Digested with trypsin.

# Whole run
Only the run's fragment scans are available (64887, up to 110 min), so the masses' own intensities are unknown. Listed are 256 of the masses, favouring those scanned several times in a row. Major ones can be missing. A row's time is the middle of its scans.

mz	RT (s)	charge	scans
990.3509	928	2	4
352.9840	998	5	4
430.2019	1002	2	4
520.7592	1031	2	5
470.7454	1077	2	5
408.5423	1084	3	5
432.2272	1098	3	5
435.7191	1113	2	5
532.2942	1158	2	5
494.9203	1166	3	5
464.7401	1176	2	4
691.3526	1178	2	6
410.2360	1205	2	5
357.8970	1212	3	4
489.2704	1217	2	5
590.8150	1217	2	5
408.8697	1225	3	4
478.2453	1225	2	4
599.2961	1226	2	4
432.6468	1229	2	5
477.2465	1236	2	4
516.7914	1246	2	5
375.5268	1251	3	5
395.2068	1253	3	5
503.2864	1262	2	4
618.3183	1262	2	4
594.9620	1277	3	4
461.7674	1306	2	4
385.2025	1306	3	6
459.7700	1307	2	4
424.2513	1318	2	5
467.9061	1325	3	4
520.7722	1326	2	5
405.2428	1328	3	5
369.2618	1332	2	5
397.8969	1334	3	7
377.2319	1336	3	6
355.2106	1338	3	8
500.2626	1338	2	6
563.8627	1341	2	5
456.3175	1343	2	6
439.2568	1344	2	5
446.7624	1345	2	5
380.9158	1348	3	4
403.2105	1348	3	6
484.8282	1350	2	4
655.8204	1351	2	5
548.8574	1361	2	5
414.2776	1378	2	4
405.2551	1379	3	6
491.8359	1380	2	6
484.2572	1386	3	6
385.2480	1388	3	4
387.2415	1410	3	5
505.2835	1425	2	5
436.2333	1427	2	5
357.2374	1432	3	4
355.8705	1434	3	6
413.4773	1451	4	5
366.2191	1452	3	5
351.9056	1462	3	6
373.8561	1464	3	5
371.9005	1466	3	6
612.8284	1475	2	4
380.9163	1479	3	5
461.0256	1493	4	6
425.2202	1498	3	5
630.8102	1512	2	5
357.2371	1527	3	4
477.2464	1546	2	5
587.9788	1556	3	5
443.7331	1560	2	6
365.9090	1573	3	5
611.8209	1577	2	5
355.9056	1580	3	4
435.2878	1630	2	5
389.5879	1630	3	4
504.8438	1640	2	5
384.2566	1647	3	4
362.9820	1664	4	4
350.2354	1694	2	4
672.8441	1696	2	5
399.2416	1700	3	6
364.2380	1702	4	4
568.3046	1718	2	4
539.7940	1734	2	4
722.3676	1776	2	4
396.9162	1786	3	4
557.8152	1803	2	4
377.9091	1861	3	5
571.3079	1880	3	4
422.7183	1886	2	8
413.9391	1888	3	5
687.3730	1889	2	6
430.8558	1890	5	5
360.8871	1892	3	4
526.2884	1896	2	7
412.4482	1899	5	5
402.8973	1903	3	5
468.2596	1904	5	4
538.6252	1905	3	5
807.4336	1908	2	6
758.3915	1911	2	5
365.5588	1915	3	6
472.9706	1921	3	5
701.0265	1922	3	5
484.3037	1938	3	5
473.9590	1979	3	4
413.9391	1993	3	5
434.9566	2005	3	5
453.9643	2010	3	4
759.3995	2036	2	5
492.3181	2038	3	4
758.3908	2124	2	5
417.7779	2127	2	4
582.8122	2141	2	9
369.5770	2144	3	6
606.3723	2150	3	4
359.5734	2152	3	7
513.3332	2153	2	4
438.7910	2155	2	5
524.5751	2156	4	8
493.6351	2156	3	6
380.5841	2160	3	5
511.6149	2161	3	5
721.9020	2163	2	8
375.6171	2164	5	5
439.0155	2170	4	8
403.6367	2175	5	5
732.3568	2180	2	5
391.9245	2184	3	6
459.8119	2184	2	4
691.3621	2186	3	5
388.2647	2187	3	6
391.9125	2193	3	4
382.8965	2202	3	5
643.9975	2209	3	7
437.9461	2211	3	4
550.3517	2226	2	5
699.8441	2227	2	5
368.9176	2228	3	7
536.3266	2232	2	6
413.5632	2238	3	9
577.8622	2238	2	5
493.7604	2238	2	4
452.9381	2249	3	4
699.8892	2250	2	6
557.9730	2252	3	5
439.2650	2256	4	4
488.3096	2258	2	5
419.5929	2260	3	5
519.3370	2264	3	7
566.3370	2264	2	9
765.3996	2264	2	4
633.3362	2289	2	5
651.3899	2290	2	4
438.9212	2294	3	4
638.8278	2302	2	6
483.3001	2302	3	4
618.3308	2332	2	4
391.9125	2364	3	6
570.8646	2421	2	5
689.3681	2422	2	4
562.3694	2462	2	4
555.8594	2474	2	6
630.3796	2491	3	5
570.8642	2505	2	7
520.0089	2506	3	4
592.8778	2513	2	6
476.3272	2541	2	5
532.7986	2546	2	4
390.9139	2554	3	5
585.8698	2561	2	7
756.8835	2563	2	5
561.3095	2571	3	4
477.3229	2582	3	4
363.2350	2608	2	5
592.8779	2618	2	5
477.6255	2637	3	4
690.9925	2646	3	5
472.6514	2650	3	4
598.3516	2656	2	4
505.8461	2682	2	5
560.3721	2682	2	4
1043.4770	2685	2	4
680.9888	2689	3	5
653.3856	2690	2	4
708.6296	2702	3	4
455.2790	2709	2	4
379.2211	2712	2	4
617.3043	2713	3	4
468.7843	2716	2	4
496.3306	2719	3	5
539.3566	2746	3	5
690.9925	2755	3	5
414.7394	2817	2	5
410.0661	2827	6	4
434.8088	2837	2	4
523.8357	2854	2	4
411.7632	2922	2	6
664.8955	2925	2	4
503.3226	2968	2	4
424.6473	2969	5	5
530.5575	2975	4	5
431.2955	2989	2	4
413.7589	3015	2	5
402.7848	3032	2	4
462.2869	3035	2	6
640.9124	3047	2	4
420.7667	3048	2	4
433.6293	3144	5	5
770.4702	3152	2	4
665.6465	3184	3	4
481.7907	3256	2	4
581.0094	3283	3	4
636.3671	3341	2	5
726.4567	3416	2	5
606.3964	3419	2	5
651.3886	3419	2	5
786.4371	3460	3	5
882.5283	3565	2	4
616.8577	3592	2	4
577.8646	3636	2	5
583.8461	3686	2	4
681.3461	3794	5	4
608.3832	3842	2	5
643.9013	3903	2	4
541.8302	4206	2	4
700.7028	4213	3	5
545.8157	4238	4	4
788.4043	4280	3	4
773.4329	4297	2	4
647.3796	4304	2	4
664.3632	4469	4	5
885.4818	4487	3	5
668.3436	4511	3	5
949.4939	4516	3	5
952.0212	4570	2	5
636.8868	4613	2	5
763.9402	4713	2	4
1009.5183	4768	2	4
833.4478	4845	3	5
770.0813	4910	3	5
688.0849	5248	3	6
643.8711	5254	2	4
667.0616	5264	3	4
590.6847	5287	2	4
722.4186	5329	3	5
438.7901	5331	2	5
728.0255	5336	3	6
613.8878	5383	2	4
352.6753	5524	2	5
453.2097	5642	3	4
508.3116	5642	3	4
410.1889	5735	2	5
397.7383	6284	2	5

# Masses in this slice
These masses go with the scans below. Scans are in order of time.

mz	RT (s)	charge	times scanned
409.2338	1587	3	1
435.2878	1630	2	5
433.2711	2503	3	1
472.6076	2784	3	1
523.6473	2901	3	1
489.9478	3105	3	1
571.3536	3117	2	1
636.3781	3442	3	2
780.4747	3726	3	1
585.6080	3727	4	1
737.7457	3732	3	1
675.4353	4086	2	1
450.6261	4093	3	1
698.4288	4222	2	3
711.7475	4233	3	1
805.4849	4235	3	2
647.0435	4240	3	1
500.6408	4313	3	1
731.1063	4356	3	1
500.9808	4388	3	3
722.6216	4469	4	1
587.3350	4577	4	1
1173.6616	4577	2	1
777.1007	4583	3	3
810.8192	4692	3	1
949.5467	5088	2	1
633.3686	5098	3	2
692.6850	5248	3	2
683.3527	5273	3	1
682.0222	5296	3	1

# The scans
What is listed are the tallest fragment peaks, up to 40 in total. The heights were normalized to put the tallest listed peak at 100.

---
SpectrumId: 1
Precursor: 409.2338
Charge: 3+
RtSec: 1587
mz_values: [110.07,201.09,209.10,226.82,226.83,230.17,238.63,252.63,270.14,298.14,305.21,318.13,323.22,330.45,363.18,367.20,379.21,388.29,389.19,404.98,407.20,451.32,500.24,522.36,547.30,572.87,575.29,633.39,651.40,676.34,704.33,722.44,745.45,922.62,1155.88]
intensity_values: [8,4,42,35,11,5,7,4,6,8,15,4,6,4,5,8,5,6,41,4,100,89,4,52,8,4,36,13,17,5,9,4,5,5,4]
Candidate peptides: {"HAPTPAEAK(tmtpro)": "99%"}
Peak annotations:
407.20: b4
451.32: y1
522.36: y2
209.10: b2
389.19: b4-H2O
575.29: b6
651.40: y3
305.21: whole tag
633.39: y3-H2O
704.33: b7
110.07: immonium H
298.14: int(PAE)
367.20: int(APTP)
547.30: a6
270.14: int(APT)
676.34: a7
379.21: a4
201.09: int(AE)
252.63: b5++
722.44: y4

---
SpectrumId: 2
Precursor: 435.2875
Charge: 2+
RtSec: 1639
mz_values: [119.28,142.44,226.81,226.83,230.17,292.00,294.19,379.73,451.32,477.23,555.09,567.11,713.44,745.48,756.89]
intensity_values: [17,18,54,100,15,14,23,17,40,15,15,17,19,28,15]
Candidate peptides: unknown

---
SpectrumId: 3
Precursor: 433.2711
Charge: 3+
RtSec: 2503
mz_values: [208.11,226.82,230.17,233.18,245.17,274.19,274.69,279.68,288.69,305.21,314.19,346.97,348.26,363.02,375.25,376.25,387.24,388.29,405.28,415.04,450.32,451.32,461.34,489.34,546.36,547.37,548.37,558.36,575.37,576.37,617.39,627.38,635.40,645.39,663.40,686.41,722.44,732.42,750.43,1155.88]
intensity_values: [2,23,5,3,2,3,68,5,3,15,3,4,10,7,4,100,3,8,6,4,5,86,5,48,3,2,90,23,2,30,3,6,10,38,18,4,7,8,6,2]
Candidate peptides: {"(tmtpro)-AISSSPK(tmtpro)": "99%"}
Peak annotations:
376.25: b1
548.37: y2
451.32: y1
274.69: y2++
489.34: b2
645.39: b4-H2O
576.37: b3
558.36: b3-H2O
663.40: b4
305.21: whole tag
635.40: y3
348.26: a1
732.42: b5-H2O
722.44: y4
750.43: b5
461.34: a2
617.39: y3-H2O

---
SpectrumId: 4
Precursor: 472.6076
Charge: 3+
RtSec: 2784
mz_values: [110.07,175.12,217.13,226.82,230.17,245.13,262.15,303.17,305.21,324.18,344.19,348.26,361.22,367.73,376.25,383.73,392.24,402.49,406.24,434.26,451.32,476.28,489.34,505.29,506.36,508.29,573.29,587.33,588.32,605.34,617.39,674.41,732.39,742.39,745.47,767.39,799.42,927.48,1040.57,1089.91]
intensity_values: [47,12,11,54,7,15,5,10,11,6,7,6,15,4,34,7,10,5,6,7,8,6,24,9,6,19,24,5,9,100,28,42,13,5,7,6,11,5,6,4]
Candidate peptides: {"(tmtpro)-ALQGHPFVSR": "99%"}
Peak annotations:
605.34: y5
110.07: immonium H
674.41: b4
376.25: b1
617.39: b3
489.34: b2
508.29: y4
245.13: int(PF)
361.22: y3
175.12: y1
799.42: y7
305.21: whole tag
217.13: int(PF-CO)
303.17: y5++
588.32: y5-NH3
344.19: y3-NH3
1040.57: y9
348.26: a1
406.24: b5++
927.48: y8
262.15: y2
587.33: y5-H2O
742.39: y6

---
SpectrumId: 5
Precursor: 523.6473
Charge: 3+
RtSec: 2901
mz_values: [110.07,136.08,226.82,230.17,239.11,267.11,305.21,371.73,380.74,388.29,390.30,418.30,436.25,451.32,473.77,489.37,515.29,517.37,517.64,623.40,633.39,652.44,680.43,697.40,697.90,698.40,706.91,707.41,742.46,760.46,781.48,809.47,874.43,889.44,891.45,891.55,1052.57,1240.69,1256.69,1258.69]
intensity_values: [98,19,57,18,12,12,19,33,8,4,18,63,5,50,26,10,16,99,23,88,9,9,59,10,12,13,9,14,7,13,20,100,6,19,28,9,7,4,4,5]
Candidate peptides: {"(tmtpro)-LVYEHTAK(tmtpro)": "99%"}
Peak annotations:
809.47: b4
517.37: b2
110.07: immonium H
623.40: y3
418.30: b1
680.43: b3
451.32: y1
371.73: y4-H2O++
473.77: b5++
517.64: parent-H2O+++
781.48: a4
305.21: whole tag
136.08: immonium Y
390.30: a1
515.29: b6-H2O++
760.46: y4
239.11: int(HT)
267.11: int(EH)
489.37: a2
652.44: a3
380.74: y4++
742.46: y4-H2O
1052.57: y6
436.25: y5-H2O++

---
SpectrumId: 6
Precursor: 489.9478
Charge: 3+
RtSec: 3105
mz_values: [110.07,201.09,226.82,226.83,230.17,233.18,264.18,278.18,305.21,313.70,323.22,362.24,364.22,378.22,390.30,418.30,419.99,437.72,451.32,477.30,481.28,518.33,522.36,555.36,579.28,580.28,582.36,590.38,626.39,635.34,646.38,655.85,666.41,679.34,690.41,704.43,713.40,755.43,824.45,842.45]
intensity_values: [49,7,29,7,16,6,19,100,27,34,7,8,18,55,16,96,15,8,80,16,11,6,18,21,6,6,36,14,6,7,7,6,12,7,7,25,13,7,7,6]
Candidate peptides: {"(tmtpro)-LHAEMMK(tmtpro)": "99%"}
Peak annotations:
278.18: b2++
418.30: b1
451.32: y1
378.22: b4++
110.07: immonium H
582.36: y2
313.70: b3++
305.21: whole tag
555.36: b2
390.30: a1
713.40: y3
755.43: b4
201.09: int(AE)
842.45: y4
626.39: b3

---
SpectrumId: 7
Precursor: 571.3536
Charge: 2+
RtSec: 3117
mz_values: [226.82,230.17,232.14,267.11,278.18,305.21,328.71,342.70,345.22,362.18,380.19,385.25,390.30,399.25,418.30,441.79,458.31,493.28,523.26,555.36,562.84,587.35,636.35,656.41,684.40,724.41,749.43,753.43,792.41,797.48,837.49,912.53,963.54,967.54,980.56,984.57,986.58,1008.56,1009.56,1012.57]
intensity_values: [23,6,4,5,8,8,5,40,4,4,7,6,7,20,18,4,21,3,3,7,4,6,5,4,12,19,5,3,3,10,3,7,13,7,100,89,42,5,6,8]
Candidate peptides: {"(tmtpro)-IHELIGR": "99%"}
Peak annotations:
458.31: y4
399.25: b4++
724.41: y6
418.30: b1
684.40: b3
797.48: b4
305.21: whole tag
390.30: a1
555.36: b2
380.19: int(HEL)
587.35: y5
232.14: y2
362.18: int(HEL-H2O)
345.22: y3
562.84: parent-NH3++
656.41: a3
493.28: int(HELI)

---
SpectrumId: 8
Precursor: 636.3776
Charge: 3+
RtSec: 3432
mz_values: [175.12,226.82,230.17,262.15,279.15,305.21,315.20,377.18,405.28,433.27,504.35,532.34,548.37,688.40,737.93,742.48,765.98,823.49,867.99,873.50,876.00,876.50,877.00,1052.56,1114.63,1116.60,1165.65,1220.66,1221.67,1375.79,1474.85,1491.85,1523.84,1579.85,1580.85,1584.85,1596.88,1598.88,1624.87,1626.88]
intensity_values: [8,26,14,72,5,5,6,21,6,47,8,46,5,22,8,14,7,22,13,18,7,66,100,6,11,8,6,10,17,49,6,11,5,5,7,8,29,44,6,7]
Candidate peptides: {"(tmtpro)-QVPILQK(tmtpro)DDSR": "99%"}
Peak annotations:
262.15: y2
1375.79: y9
433.27: b1
532.34: b2
688.40: y9++
823.49: b9++
377.18: y3
742.48: b4
504.35: a2
737.93: y10++
175.12: y1
765.98: b8++
1165.65: y7
405.28: a1
1052.56: y6
1474.85: y10
305.21: whole tag

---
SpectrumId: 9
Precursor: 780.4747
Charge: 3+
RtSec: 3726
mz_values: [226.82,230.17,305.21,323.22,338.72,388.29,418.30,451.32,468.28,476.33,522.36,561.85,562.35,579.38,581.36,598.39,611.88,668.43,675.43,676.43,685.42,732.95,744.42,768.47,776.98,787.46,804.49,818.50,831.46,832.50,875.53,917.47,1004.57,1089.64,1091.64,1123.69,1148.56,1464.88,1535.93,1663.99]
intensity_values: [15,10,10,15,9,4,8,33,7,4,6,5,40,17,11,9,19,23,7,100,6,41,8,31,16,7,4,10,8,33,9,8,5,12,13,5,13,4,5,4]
Candidate peptides: {"(tmtpro)-LTK(tmtpro)GDVLEAQPGAK(tmtpro)": "90%"}
Peak annotations:
676.43: y4
732.95: b8++
562.35: b5++
451.32: y1
832.50: b10++
768.47: b9++
668.43: b7++
611.88: b6++
579.38: y3
305.21: whole tag
338.72: y4++
875.53: y6
418.30: b1
787.46: y5-NH3
522.36: y2
1123.69: b5
1535.93: b9
1004.57: y7
1663.99: b10
804.49: y5
476.33: b3++
1464.88: b8

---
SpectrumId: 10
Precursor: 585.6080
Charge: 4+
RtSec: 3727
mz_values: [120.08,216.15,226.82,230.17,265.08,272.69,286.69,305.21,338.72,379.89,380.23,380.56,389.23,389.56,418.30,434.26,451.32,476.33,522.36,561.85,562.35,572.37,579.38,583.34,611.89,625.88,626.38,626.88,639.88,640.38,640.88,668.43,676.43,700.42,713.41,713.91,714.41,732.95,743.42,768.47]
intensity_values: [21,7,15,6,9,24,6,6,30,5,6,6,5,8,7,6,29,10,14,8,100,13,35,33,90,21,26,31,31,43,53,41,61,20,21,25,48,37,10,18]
The same neutral mass as scan 9, in a different charge state and at about the same time. The peaks in common include that scan's b7++, b8++, b9++, y1, y2, y3, y4 and y4++.
Candidate peptides: {"(tmtpro)-LTK(tmtpro)GDVLEAQPGAK(tmtpro)": "90%"}
Peak annotations:
562.35: b5++
611.89: b6++
676.43: y4
668.43: b7++
732.95: b8++
579.38: y3
338.72: y4++
451.32: y1
768.47: b9++
522.36: y2
476.33: b3++
418.30: b1
305.21: whole tag

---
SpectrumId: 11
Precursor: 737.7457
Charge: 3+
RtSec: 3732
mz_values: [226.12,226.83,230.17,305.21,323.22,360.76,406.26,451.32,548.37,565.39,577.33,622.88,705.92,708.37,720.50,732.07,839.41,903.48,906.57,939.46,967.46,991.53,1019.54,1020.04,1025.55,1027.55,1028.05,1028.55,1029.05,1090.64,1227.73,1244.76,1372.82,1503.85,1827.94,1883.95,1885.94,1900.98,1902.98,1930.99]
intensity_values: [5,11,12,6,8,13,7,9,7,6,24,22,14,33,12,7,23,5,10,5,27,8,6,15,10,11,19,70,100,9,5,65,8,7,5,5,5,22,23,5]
Candidate peptides: {"(tmtpro)-TGNMMQPQLADK(tmtpro)IR": "99%"}
Peak annotations:
1244.76: y8
708.37: b4
967.46: b6
577.33: b3
839.41: b5
622.88: y8++
360.76: y3++
720.50: y3
906.57: y5
1372.82: y9
1503.85: y10
406.26: b1
732.07: parent-NH3+++
305.21: whole tag
1227.73: y8-NH3
939.46: a6
226.12: int(QP)

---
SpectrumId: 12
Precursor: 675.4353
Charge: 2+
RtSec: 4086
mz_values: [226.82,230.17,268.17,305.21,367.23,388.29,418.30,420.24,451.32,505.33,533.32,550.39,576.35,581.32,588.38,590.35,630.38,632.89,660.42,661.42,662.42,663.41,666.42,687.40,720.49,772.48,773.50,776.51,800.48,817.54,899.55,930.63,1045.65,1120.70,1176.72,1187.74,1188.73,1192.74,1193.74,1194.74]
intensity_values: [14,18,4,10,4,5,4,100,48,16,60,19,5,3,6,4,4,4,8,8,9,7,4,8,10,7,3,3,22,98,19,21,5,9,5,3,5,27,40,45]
Candidate peptides: {"(tmtpro)-DIPGLVK(tmtpro)": "98%"}
Peak annotations:
420.24: b1
817.54: y5
533.32: b2
451.32: y1
800.48: b5
930.63: y6
899.55: b6
550.39: y2
505.33: a2
305.21: whole tag
720.49: y4
687.40: b4
772.48: a5
630.38: b3
268.17: int(IPG)
367.23: int(PGLV)

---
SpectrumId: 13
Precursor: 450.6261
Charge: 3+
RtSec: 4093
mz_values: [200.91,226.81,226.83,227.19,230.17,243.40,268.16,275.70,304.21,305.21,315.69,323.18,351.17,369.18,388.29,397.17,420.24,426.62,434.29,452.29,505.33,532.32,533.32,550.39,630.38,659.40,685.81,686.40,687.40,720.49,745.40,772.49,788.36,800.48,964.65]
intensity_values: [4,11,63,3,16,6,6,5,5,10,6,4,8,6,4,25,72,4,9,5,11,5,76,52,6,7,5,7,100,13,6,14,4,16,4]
The same neutral mass as scan 12, in a different charge state and at about the same time. Recurring here: that scan's b1, b2, b3, b4, b5, y2 and y4.
Candidate peptides: {"(tmtpro)-DIPGLVK(tmtpro)": "95%"}
Peak annotations:
687.40: b4
533.32: b2
420.24: b1
550.39: y2
800.48: b5
772.49: a5
720.49: y4
505.33: a2
305.21: whole tag
434.29: y1-NH3
659.40: a4
630.38: b3
268.16: int(IPG)
275.70: y2++

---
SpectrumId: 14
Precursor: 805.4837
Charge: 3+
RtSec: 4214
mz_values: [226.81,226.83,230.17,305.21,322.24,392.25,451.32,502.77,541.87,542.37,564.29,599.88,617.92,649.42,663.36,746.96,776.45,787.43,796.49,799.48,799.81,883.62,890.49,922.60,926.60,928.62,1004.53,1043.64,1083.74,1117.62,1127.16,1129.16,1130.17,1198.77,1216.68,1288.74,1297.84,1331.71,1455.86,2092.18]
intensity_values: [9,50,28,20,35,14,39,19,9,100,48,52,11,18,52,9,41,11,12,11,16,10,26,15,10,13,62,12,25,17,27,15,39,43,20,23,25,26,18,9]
Candidate peptides: {"(tmtpro)-SGDVLNNIVN(deam)SIK(tmtpro)K(tmtpro)": "99%"}
Peak annotations:
542.37: y4++
1004.53: b7
599.88: y5++
663.36: b4
564.29: b3
1198.77: y5
776.45: b5
451.32: y1
890.49: b6
1331.71: b10
1297.84: y6
1083.74: y4
1216.68: b9
305.21: whole tag
649.42: y6++
1117.62: b8
799.81: parent-NH3+++
392.25: b1
799.48: parent-H2O+++
883.62: y2

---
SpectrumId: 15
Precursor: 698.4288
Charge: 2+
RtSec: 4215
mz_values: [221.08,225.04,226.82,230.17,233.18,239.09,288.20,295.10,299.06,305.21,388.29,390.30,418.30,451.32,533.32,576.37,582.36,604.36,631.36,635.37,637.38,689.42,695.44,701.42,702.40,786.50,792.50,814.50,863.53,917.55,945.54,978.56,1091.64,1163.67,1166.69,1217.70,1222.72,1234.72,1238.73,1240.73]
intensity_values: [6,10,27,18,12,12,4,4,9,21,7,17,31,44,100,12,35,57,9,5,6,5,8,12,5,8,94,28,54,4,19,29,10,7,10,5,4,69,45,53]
Candidate peptides: {"(tmtpro)-LDAPLMK(tmtpro)": "99%"}
Peak annotations:
533.32: b2
792.50: y4
604.36: b3
863.53: y5
451.32: y1
582.36: y2
418.30: b1
978.56: y6
814.50: b5
305.21: whole tag
945.54: b6
390.30: a1
576.37: a3
701.42: b4
695.44: y3
786.50: a5
689.42: parent-H2O++
917.55: a6

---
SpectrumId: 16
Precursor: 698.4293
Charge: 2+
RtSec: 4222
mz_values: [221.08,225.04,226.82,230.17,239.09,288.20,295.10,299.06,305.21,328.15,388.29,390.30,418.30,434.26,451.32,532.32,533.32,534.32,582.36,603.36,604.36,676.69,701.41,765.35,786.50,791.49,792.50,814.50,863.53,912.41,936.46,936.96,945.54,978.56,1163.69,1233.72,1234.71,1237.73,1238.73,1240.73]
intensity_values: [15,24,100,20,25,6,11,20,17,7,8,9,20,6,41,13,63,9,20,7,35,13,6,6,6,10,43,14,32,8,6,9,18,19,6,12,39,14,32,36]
Same precursor as scan 15 and at about the same time. Recurring here: scan 15's b4, b5, b6, y1, y2, y4, y5 and y6.
Candidate peptides: {"(tmtpro)-LDAPLMK(tmtpro)": "99%"}
Peak annotations:
533.32: b2
792.50: y4
451.32: y1
604.36: b3
863.53: y5
582.36: y2
418.30: b1
978.56: y6
945.54: b6
305.21: whole tag
814.50: b5
390.30: a1
786.50: a5
701.41: b4

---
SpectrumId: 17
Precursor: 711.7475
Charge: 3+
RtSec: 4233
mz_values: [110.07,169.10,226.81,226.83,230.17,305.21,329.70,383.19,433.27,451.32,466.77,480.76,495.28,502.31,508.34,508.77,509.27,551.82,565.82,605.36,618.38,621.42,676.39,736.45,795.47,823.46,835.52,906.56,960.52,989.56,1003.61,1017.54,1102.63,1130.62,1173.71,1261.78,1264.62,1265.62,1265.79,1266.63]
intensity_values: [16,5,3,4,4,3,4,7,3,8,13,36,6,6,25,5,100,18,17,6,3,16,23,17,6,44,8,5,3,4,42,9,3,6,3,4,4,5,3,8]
Candidate peptides: {"(tmtpro)-QATAFHGIPAVDLGK(tmtpro)": "99%"}
Peak annotations:
509.27: b7++
823.46: b5
1003.61: y7
480.76: b6++
508.34: y2
676.39: b4
736.45: y4
565.82: b8++
621.42: y3
110.07: immonium H
1017.54: b7
451.32: y1
835.52: y5
383.19: int(PAVD)
795.47: a5
502.31: y7++
605.36: b3
1130.62: b8
906.56: y6
169.10: int(PA)
960.52: b6
433.27: b1
305.21: whole tag
1173.71: y9
1102.63: a8

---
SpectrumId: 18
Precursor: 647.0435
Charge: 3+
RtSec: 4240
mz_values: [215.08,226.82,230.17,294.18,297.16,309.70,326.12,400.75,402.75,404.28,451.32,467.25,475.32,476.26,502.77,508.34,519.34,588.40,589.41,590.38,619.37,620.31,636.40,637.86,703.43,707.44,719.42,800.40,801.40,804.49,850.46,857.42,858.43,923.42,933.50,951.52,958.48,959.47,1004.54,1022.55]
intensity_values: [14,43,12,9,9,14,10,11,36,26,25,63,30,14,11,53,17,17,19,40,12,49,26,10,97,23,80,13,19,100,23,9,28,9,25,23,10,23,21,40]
Candidate peptides: {"(tmtpro)-TLAEMTAIPAQGK(tmtpro)": "99%"}
Peak annotations:
804.49: y5
719.42: b4
508.34: y2
1022.55: b7
590.38: b3
402.75: y5++
636.40: y3
933.50: b6-H2O
451.32: y1
707.44: y4
951.52: b6
850.46: b5
1004.54: b7-H2O
519.34: b2
619.37: y3-NH3
297.16: int(PAQ)

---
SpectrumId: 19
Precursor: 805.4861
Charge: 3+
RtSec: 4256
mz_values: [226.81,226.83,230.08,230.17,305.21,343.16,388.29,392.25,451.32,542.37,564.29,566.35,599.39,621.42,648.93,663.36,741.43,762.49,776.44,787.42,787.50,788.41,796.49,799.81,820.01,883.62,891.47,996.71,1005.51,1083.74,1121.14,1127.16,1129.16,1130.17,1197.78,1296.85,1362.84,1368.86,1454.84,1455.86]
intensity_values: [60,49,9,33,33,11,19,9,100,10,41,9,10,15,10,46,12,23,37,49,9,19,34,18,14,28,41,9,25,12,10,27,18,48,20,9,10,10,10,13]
The same precursor as scan 14. A modification may sit on another residue here, which would move the fragments between the two sites. Shared peaks include that scan's b1, b3, b4, b5, y1, y2, y4 and y4++.
Candidate peptides: {"(tmtpro)-SGDVLN(deam)NIVNSIK(tmtpro)K(tmtpro)": "99%"}
Peak annotations:
451.32: y1
663.36: b4
564.29: b3
891.47: b6
776.44: b5
305.21: whole tag
883.62: y2
1005.51: b7
762.49: y8++
1197.78: y5
799.81: parent-NH3+++
820.01: y9++
1083.74: y4
343.16: int(LN(deam)N)
599.39: y5++
542.37: y4++
648.93: y6++
996.71: y3
230.08: int(N(deam)N)
1296.85: y6
392.25: b1

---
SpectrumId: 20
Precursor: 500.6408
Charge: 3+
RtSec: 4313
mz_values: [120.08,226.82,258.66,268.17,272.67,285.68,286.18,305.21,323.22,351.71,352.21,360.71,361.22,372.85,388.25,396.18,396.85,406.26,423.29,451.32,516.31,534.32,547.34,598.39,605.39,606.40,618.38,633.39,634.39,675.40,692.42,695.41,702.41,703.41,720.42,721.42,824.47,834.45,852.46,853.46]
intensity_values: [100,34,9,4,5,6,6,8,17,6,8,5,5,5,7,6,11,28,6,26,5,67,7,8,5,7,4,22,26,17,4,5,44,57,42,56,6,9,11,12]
Candidate peptides: {"(tmtpro)-IEAGLNFK(tmtpro)": "98%"}
Peak annotations:
120.08: immonium F
451.32: y1
675.40: b4
305.21: whole tag
598.39: y2
547.34: b2
695.41: y3-NH3
618.38: b3

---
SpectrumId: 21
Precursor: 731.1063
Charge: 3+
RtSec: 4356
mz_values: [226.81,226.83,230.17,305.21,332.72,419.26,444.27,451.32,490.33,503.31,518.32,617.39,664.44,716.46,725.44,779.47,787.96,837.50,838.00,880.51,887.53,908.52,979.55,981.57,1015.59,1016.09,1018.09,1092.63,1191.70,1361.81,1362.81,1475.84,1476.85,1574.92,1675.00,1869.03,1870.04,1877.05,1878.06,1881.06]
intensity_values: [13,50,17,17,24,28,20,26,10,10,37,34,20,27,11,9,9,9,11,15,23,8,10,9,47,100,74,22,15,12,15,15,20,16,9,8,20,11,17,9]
Candidate peptides: {"(tmtpro)-NVVVNGLVLAEDGRK(tmtpro)": "99%"}
Peak annotations:
518.32: b2
617.39: b3
419.26: b1
716.46: b4
451.32: y1
332.72: y3++
887.53: b6
1092.63: y7
664.44: y3
1476.85: y11 M+1
305.21: whole tag
1574.92: y12
1475.84: y11
1362.81: y10 M+1
1191.70: y8
1361.81: y10
838.00: y13++ M+1
725.44: parent-NH3+++
979.55: y6
490.33: a2
837.50: y13++
787.96: y12++
779.47: y4

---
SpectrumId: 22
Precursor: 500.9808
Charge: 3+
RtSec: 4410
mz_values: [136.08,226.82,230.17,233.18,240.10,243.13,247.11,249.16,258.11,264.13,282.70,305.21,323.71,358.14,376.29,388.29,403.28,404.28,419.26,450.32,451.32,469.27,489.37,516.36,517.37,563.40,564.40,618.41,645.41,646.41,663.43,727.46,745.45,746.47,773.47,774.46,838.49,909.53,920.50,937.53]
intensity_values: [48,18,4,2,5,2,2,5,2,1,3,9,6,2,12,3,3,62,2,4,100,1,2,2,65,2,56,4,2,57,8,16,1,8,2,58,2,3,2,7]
Candidate peptides: {"(tmtpro)-VIEQYLK(tmtpro)": "99%"}
Peak annotations:
451.32: y1
517.37: b2
404.28: b1
774.46: b4
646.41: b3
564.40: y2
136.08: immonium Y
727.46: y3
376.29: a1
305.21: whole tag
746.47: a4
937.53: b5
240.10: int(EQ-H2O)
618.41: a3
282.70: y2++
909.53: a5
243.13: int(IE)
258.11: int(EQ)
838.49: y4-NH3
489.37: a2
920.50: b5-NH3

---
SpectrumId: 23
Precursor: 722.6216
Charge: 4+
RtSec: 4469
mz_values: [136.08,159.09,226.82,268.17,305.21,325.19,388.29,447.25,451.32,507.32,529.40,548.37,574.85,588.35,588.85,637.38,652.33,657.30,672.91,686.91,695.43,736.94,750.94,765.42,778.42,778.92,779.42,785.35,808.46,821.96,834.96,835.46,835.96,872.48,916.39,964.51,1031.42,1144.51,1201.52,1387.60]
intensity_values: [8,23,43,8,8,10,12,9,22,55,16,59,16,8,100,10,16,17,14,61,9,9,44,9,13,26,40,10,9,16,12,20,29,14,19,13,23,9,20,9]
Candidate peptides: {"(tmtpro)-K(tmtpro)FEYPVQWGIDMQSEHER": "99%"}
Peak annotations:
588.85: b4++
686.91: b6++
507.32: b3++
750.94: b7++
835.96: b8-NH3++ M+1
159.09: immonium W
1031.42: y8
1201.52: y10
835.46: b8-NH3++
916.39: y7
657.30: y5
872.48: b9++
785.35: y6
637.38: b5++
325.19: int(PVQ)
1144.51: y9
1387.60: y11
305.21: whole tag
136.08: immonium Y

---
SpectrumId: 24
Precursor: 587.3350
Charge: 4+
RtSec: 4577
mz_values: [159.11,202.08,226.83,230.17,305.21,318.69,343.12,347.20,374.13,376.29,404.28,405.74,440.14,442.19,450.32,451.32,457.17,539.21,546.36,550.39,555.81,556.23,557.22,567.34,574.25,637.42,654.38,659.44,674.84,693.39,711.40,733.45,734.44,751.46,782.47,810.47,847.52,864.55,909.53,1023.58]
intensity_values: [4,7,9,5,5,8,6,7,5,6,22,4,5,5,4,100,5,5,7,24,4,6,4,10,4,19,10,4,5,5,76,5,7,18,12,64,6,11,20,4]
Candidate peptides: {"(tmtpro)-VYSGVVNSGDTVLNSVK(tmtpro)": "99%"}
Peak annotations:
451.32: y1
711.40: b4
810.47: b5
550.39: y2
404.28: b1
909.53: b6
637.42: y3
751.46: y4
782.47: a5
864.55: y5
654.38: b3
567.34: b2
734.44: y4-NH3
202.08: int(NS)
376.29: a1
847.52: y5-NH3
693.39: b4-H2O
733.45: y4-H2O
305.21: whole tag
374.13: int(NSGD)
1023.58: b7

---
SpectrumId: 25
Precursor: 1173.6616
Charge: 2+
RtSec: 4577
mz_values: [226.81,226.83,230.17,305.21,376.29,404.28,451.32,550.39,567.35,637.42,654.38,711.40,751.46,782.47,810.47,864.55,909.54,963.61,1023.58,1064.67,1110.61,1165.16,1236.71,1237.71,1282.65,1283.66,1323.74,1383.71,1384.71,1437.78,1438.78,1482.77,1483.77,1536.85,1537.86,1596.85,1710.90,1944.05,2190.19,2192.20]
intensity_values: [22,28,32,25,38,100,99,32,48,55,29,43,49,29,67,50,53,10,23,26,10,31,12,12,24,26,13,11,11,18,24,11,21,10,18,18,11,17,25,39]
The same neutral mass as scan 24, at another charge and at about the same time. Shared peaks include that scan's b5, b6, b7, y1, y2, y3, y4 and y5.
Candidate peptides: {"(tmtpro)-VYSGVVNSGDTVLNSVK(tmtpro)": "99%"}
Peak annotations:
404.28: b1
451.32: y1
810.47: b5
637.42: y3
909.54: b6
864.55: y5
751.46: y4
567.35: b2
711.40: b4
376.29: a1
550.39: y2
1165.16: parent-NH3++
782.47: a5
654.38: b3
1064.67: y7
1283.66: b10 M+1
305.21: whole tag
1438.78: y11 M+1
1282.65: b10
1023.58: b7
1437.78: y11
1537.86: y12 M+1
1323.74: y10
1237.71: y9 M+1
1236.71: y9
1384.71: b11 M+1
1482.77: b12
1383.71: b11
1110.61: b8
963.61: y6
1536.85: y12

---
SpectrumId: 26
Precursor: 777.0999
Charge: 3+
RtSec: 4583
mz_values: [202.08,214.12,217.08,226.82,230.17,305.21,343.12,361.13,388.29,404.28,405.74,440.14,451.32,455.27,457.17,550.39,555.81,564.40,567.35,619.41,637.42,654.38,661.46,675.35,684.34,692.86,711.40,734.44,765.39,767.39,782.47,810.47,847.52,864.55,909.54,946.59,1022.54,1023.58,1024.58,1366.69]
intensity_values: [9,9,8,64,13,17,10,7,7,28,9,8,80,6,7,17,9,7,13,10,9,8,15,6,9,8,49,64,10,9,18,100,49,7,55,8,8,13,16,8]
Compared with scan 25, the neutral mass is about 17.03 Da lighter. The peaks in common include scan 25's b3, b4, b5, b6, b7, y1, y2 and y3. Moved by the same mass: scan 25's y4 to 734.44, y5 to 847.52, y6 to 946.59.
Candidate peptides: {"(tmtpro)-VYSGVVNSGDTVLN(-nh3)SVK(tmtpro)": "75%", "something else": "25%"}
Peak annotations:
810.47: b5
451.32: y1
734.44: y4
909.54: b6
847.52: y5
711.40: b4
404.28: b1
782.47: a5
550.39: y2
305.21: whole tag
567.35: b2
1023.58: b7
619.41: y3-H2O
637.42: y3
214.12: int(VN)
202.08: int(NS)
654.38: b3
946.59: y6
1366.69: b11-NH3
217.08: int(DT)
361.13: int(SGDT)

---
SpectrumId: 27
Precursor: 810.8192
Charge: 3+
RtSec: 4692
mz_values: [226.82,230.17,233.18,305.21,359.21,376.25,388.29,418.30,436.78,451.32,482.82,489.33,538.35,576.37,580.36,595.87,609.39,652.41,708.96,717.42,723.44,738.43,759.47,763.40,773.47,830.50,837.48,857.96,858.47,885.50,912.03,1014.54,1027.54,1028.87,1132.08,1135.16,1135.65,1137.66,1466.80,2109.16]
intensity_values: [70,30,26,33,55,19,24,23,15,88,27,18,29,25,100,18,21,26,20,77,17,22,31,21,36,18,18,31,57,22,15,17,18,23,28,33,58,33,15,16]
Candidate peptides: {"(tmtpro)-LGGK(tmtpro)PELLEFEASK(tmtpro)": "99%"}
Peak annotations:
451.32: y1
773.47: b9++
305.21: whole tag
538.35: y2
482.82: b4++
652.41: b7++
418.30: b1
885.50: y5
738.43: y4
609.39: y3
708.96: b8++
595.87: b6++
1014.54: y6
1466.80: y10
Looks chimeric with: (tmtpro)-ALSFNSQDK(tmtpro)DPTSFDFLHEK(tmtpro) (4+, m/z 810.43): b2 489.33, b3 576.37, y2 580.36, y3 717.42, b4 723.44, y4 830.50, b5 837.48

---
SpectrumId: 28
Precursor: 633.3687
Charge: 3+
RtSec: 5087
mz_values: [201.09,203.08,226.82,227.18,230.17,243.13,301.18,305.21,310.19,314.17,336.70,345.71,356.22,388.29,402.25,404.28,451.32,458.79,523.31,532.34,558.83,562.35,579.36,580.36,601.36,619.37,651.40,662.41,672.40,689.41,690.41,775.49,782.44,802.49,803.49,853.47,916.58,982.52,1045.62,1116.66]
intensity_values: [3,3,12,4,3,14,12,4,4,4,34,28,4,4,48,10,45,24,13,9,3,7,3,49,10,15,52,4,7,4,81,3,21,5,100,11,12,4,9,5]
Candidate peptides: {"(tmtpro)-VQSALLEAMAEK(tmtpro)": "99%"}
Peak annotations:
803.49: b5
690.41: b4
651.40: y3
580.36: y2
451.32: y1
782.44: y4
619.37: b3
243.13: int(LE)
916.58: b6
853.47: y5
601.36: b3-H2O
404.28: b1
1045.62: b7
532.34: b2
562.35: y2-H2O
672.40: b4-H2O
1116.66: b8
982.52: y6
314.17: int(LEA)
305.21: whole tag
356.22: int(LLE)
662.41: a4
227.18: int(LL)
775.49: a5
201.09: int(EA)
203.08: int(AM)

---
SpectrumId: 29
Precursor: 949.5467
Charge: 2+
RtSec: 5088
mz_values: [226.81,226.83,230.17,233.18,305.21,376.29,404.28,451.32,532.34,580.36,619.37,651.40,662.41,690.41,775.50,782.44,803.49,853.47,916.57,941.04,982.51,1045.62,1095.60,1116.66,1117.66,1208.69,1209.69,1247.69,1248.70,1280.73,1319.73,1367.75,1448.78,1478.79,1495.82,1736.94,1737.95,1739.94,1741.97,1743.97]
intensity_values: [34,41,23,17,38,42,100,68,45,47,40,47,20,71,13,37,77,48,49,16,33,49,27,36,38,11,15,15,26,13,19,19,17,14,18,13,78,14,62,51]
The same neutral mass as scan 28, at another charge and at about the same time. The peaks in common include that scan's b7, b8, y1, y2, y3, y4, y5 and y6.
Candidate peptides: {"(tmtpro)-VQSALLEAMAEK(tmtpro)": "99%"}
Peak annotations:
404.28: b1
803.49: b5
690.41: b4
451.32: y1
1045.62: b7
916.57: b6
853.47: y5
580.36: y2
651.40: y3
532.34: b2
376.29: a1
619.37: b3
305.21: whole tag
1117.66: b8 M+1
782.44: y4
1116.66: b8
982.51: y6
1095.60: y7
662.41: a4
941.04: parent-NH3++
1247.69: b9
1209.69: y8 M+1
775.50: a5
1208.69: y8

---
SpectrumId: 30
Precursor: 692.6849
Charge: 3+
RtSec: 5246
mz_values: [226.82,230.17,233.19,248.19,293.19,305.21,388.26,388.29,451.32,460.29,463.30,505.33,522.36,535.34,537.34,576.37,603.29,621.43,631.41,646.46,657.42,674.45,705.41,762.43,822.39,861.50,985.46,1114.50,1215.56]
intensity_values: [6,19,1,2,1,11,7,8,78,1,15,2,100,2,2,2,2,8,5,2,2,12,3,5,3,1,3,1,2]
Candidate peptides: {"(tmtpro)-TVAEGVTEYMAW(diox)LNR": "35%", "something else": "65%"}
Peak annotations:
305.21: whole tag
762.43: b5
822.39: y6
985.46: y7
705.41: b4
576.37: b3
505.33: b2
1215.56: y9
603.29: y4-NH3
1114.50: y8
861.50: b6

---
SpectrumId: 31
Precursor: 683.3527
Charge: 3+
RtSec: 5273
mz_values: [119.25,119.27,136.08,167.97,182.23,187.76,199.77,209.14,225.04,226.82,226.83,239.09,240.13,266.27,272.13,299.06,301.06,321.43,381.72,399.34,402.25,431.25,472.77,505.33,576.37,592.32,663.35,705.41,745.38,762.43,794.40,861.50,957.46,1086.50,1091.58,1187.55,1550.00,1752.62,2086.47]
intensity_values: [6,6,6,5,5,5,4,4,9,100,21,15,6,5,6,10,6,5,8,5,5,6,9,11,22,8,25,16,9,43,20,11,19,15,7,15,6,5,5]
Candidate peptides: {"(tmtpro)-TVAEGVTEYMAW(kyn)LNR": "90%"}
Peak annotations:
762.43: b5
663.35: y5
576.37: b3
794.40: y6
957.46: y7
705.41: b4
1086.50: y8
1187.55: y9
505.33: b2
861.50: b6
592.32: y4
1091.58: b8
136.08: immonium Y
272.13: y2-NH3
402.25: y3

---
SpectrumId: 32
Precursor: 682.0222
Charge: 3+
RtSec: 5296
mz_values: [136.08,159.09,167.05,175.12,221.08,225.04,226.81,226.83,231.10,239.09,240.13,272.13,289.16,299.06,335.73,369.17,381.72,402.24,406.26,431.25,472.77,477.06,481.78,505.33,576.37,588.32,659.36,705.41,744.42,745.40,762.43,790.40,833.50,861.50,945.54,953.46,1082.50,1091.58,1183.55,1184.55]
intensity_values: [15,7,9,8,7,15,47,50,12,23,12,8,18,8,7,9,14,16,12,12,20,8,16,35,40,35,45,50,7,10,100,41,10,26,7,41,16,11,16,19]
Compared with scan 31, this peptide measures about 3.99 Da lighter. Recurring here: scan 31's b2, b3, b4, b5, b6, b8 and y3. Moved by the same mass: scan 31's y4 to 588.32, y5 to 659.36, y6 to 790.40, y7 to 953.46, y8 to 1082.50.
Candidate peptides: {"(tmtpro)-TVAEGVTEYMAWLNR": "99%"}
Peak annotations:
762.43: b5
705.41: b4
659.36: y5
953.46: y7
790.40: y6
576.37: b3
505.33: b2
588.32: y4
861.50: b6
1184.55: y9 M+1
289.16: y2
1082.50: y8
402.24: y3
1183.55: y9
136.08: immonium Y
406.26: b1
231.10: int(TE)
1091.58: b8
833.50: a6
272.13: y2-NH3
175.12: y1
744.42: b5-H2O
159.09: immonium W

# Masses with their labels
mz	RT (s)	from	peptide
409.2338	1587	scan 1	HAPTPAEAK(tmtpro)
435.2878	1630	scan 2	not assigned
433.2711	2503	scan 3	(tmtpro)-AISSSPK(tmtpro)
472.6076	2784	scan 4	(tmtpro)-ALQGHPFVSR
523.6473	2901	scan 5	(tmtpro)-LVYEHTAK(tmtpro)
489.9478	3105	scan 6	(tmtpro)-LHAEMMK(tmtpro)
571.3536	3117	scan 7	(tmtpro)-IHELIGR
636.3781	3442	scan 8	(tmtpro)-QVPILQK(tmtpro)DDSR
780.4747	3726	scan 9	(tmtpro)-LTK(tmtpro)GDVLEAQPGAK(tmtpro)
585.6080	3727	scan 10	(tmtpro)-LTK(tmtpro)GDVLEAQPGAK(tmtpro)
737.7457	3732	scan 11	(tmtpro)-TGNMMQPQLADK(tmtpro)IR
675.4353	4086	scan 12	(tmtpro)-DIPGLVK(tmtpro)
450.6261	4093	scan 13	(tmtpro)-DIPGLVK(tmtpro)
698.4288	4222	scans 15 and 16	(tmtpro)-LDAPLMK(tmtpro)
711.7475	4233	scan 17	(tmtpro)-QATAFHGIPAVDLGK(tmtpro)
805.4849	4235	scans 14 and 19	(tmtpro)-SGDVLNNIVN(deam)SIK(tmtpro)K(tmtpro)
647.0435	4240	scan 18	(tmtpro)-TLAEMTAIPAQGK(tmtpro)
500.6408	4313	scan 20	(tmtpro)-IEAGLNFK(tmtpro)
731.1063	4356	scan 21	(tmtpro)-NVVVNGLVLAEDGRK(tmtpro)
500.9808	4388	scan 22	(tmtpro)-VIEQYLK(tmtpro)
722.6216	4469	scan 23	(tmtpro)-K(tmtpro)FEYPVQWGIDMQSEHER
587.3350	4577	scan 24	(tmtpro)-VYSGVVNSGDTVLNSVK(tmtpro)
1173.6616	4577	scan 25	(tmtpro)-VYSGVVNSGDTVLNSVK(tmtpro)
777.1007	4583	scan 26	(tmtpro)-VYSGVVNSGDTVLN(-nh3)SVK(tmtpro) (uncertain)
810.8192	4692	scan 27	(tmtpro)-LGGK(tmtpro)PELLEFEASK(tmtpro)
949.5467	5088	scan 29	(tmtpro)-VQSALLEAMAEK(tmtpro)
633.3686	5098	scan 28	(tmtpro)-VQSALLEAMAEK(tmtpro)
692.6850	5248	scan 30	(tmtpro)-TVAEGVTEYMAW(diox)LNR (only a guess)
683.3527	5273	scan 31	(tmtpro)-TVAEGVTEYMAW(kyn)LNR
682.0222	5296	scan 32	(tmtpro)-TVAEGVTEYMAWLNR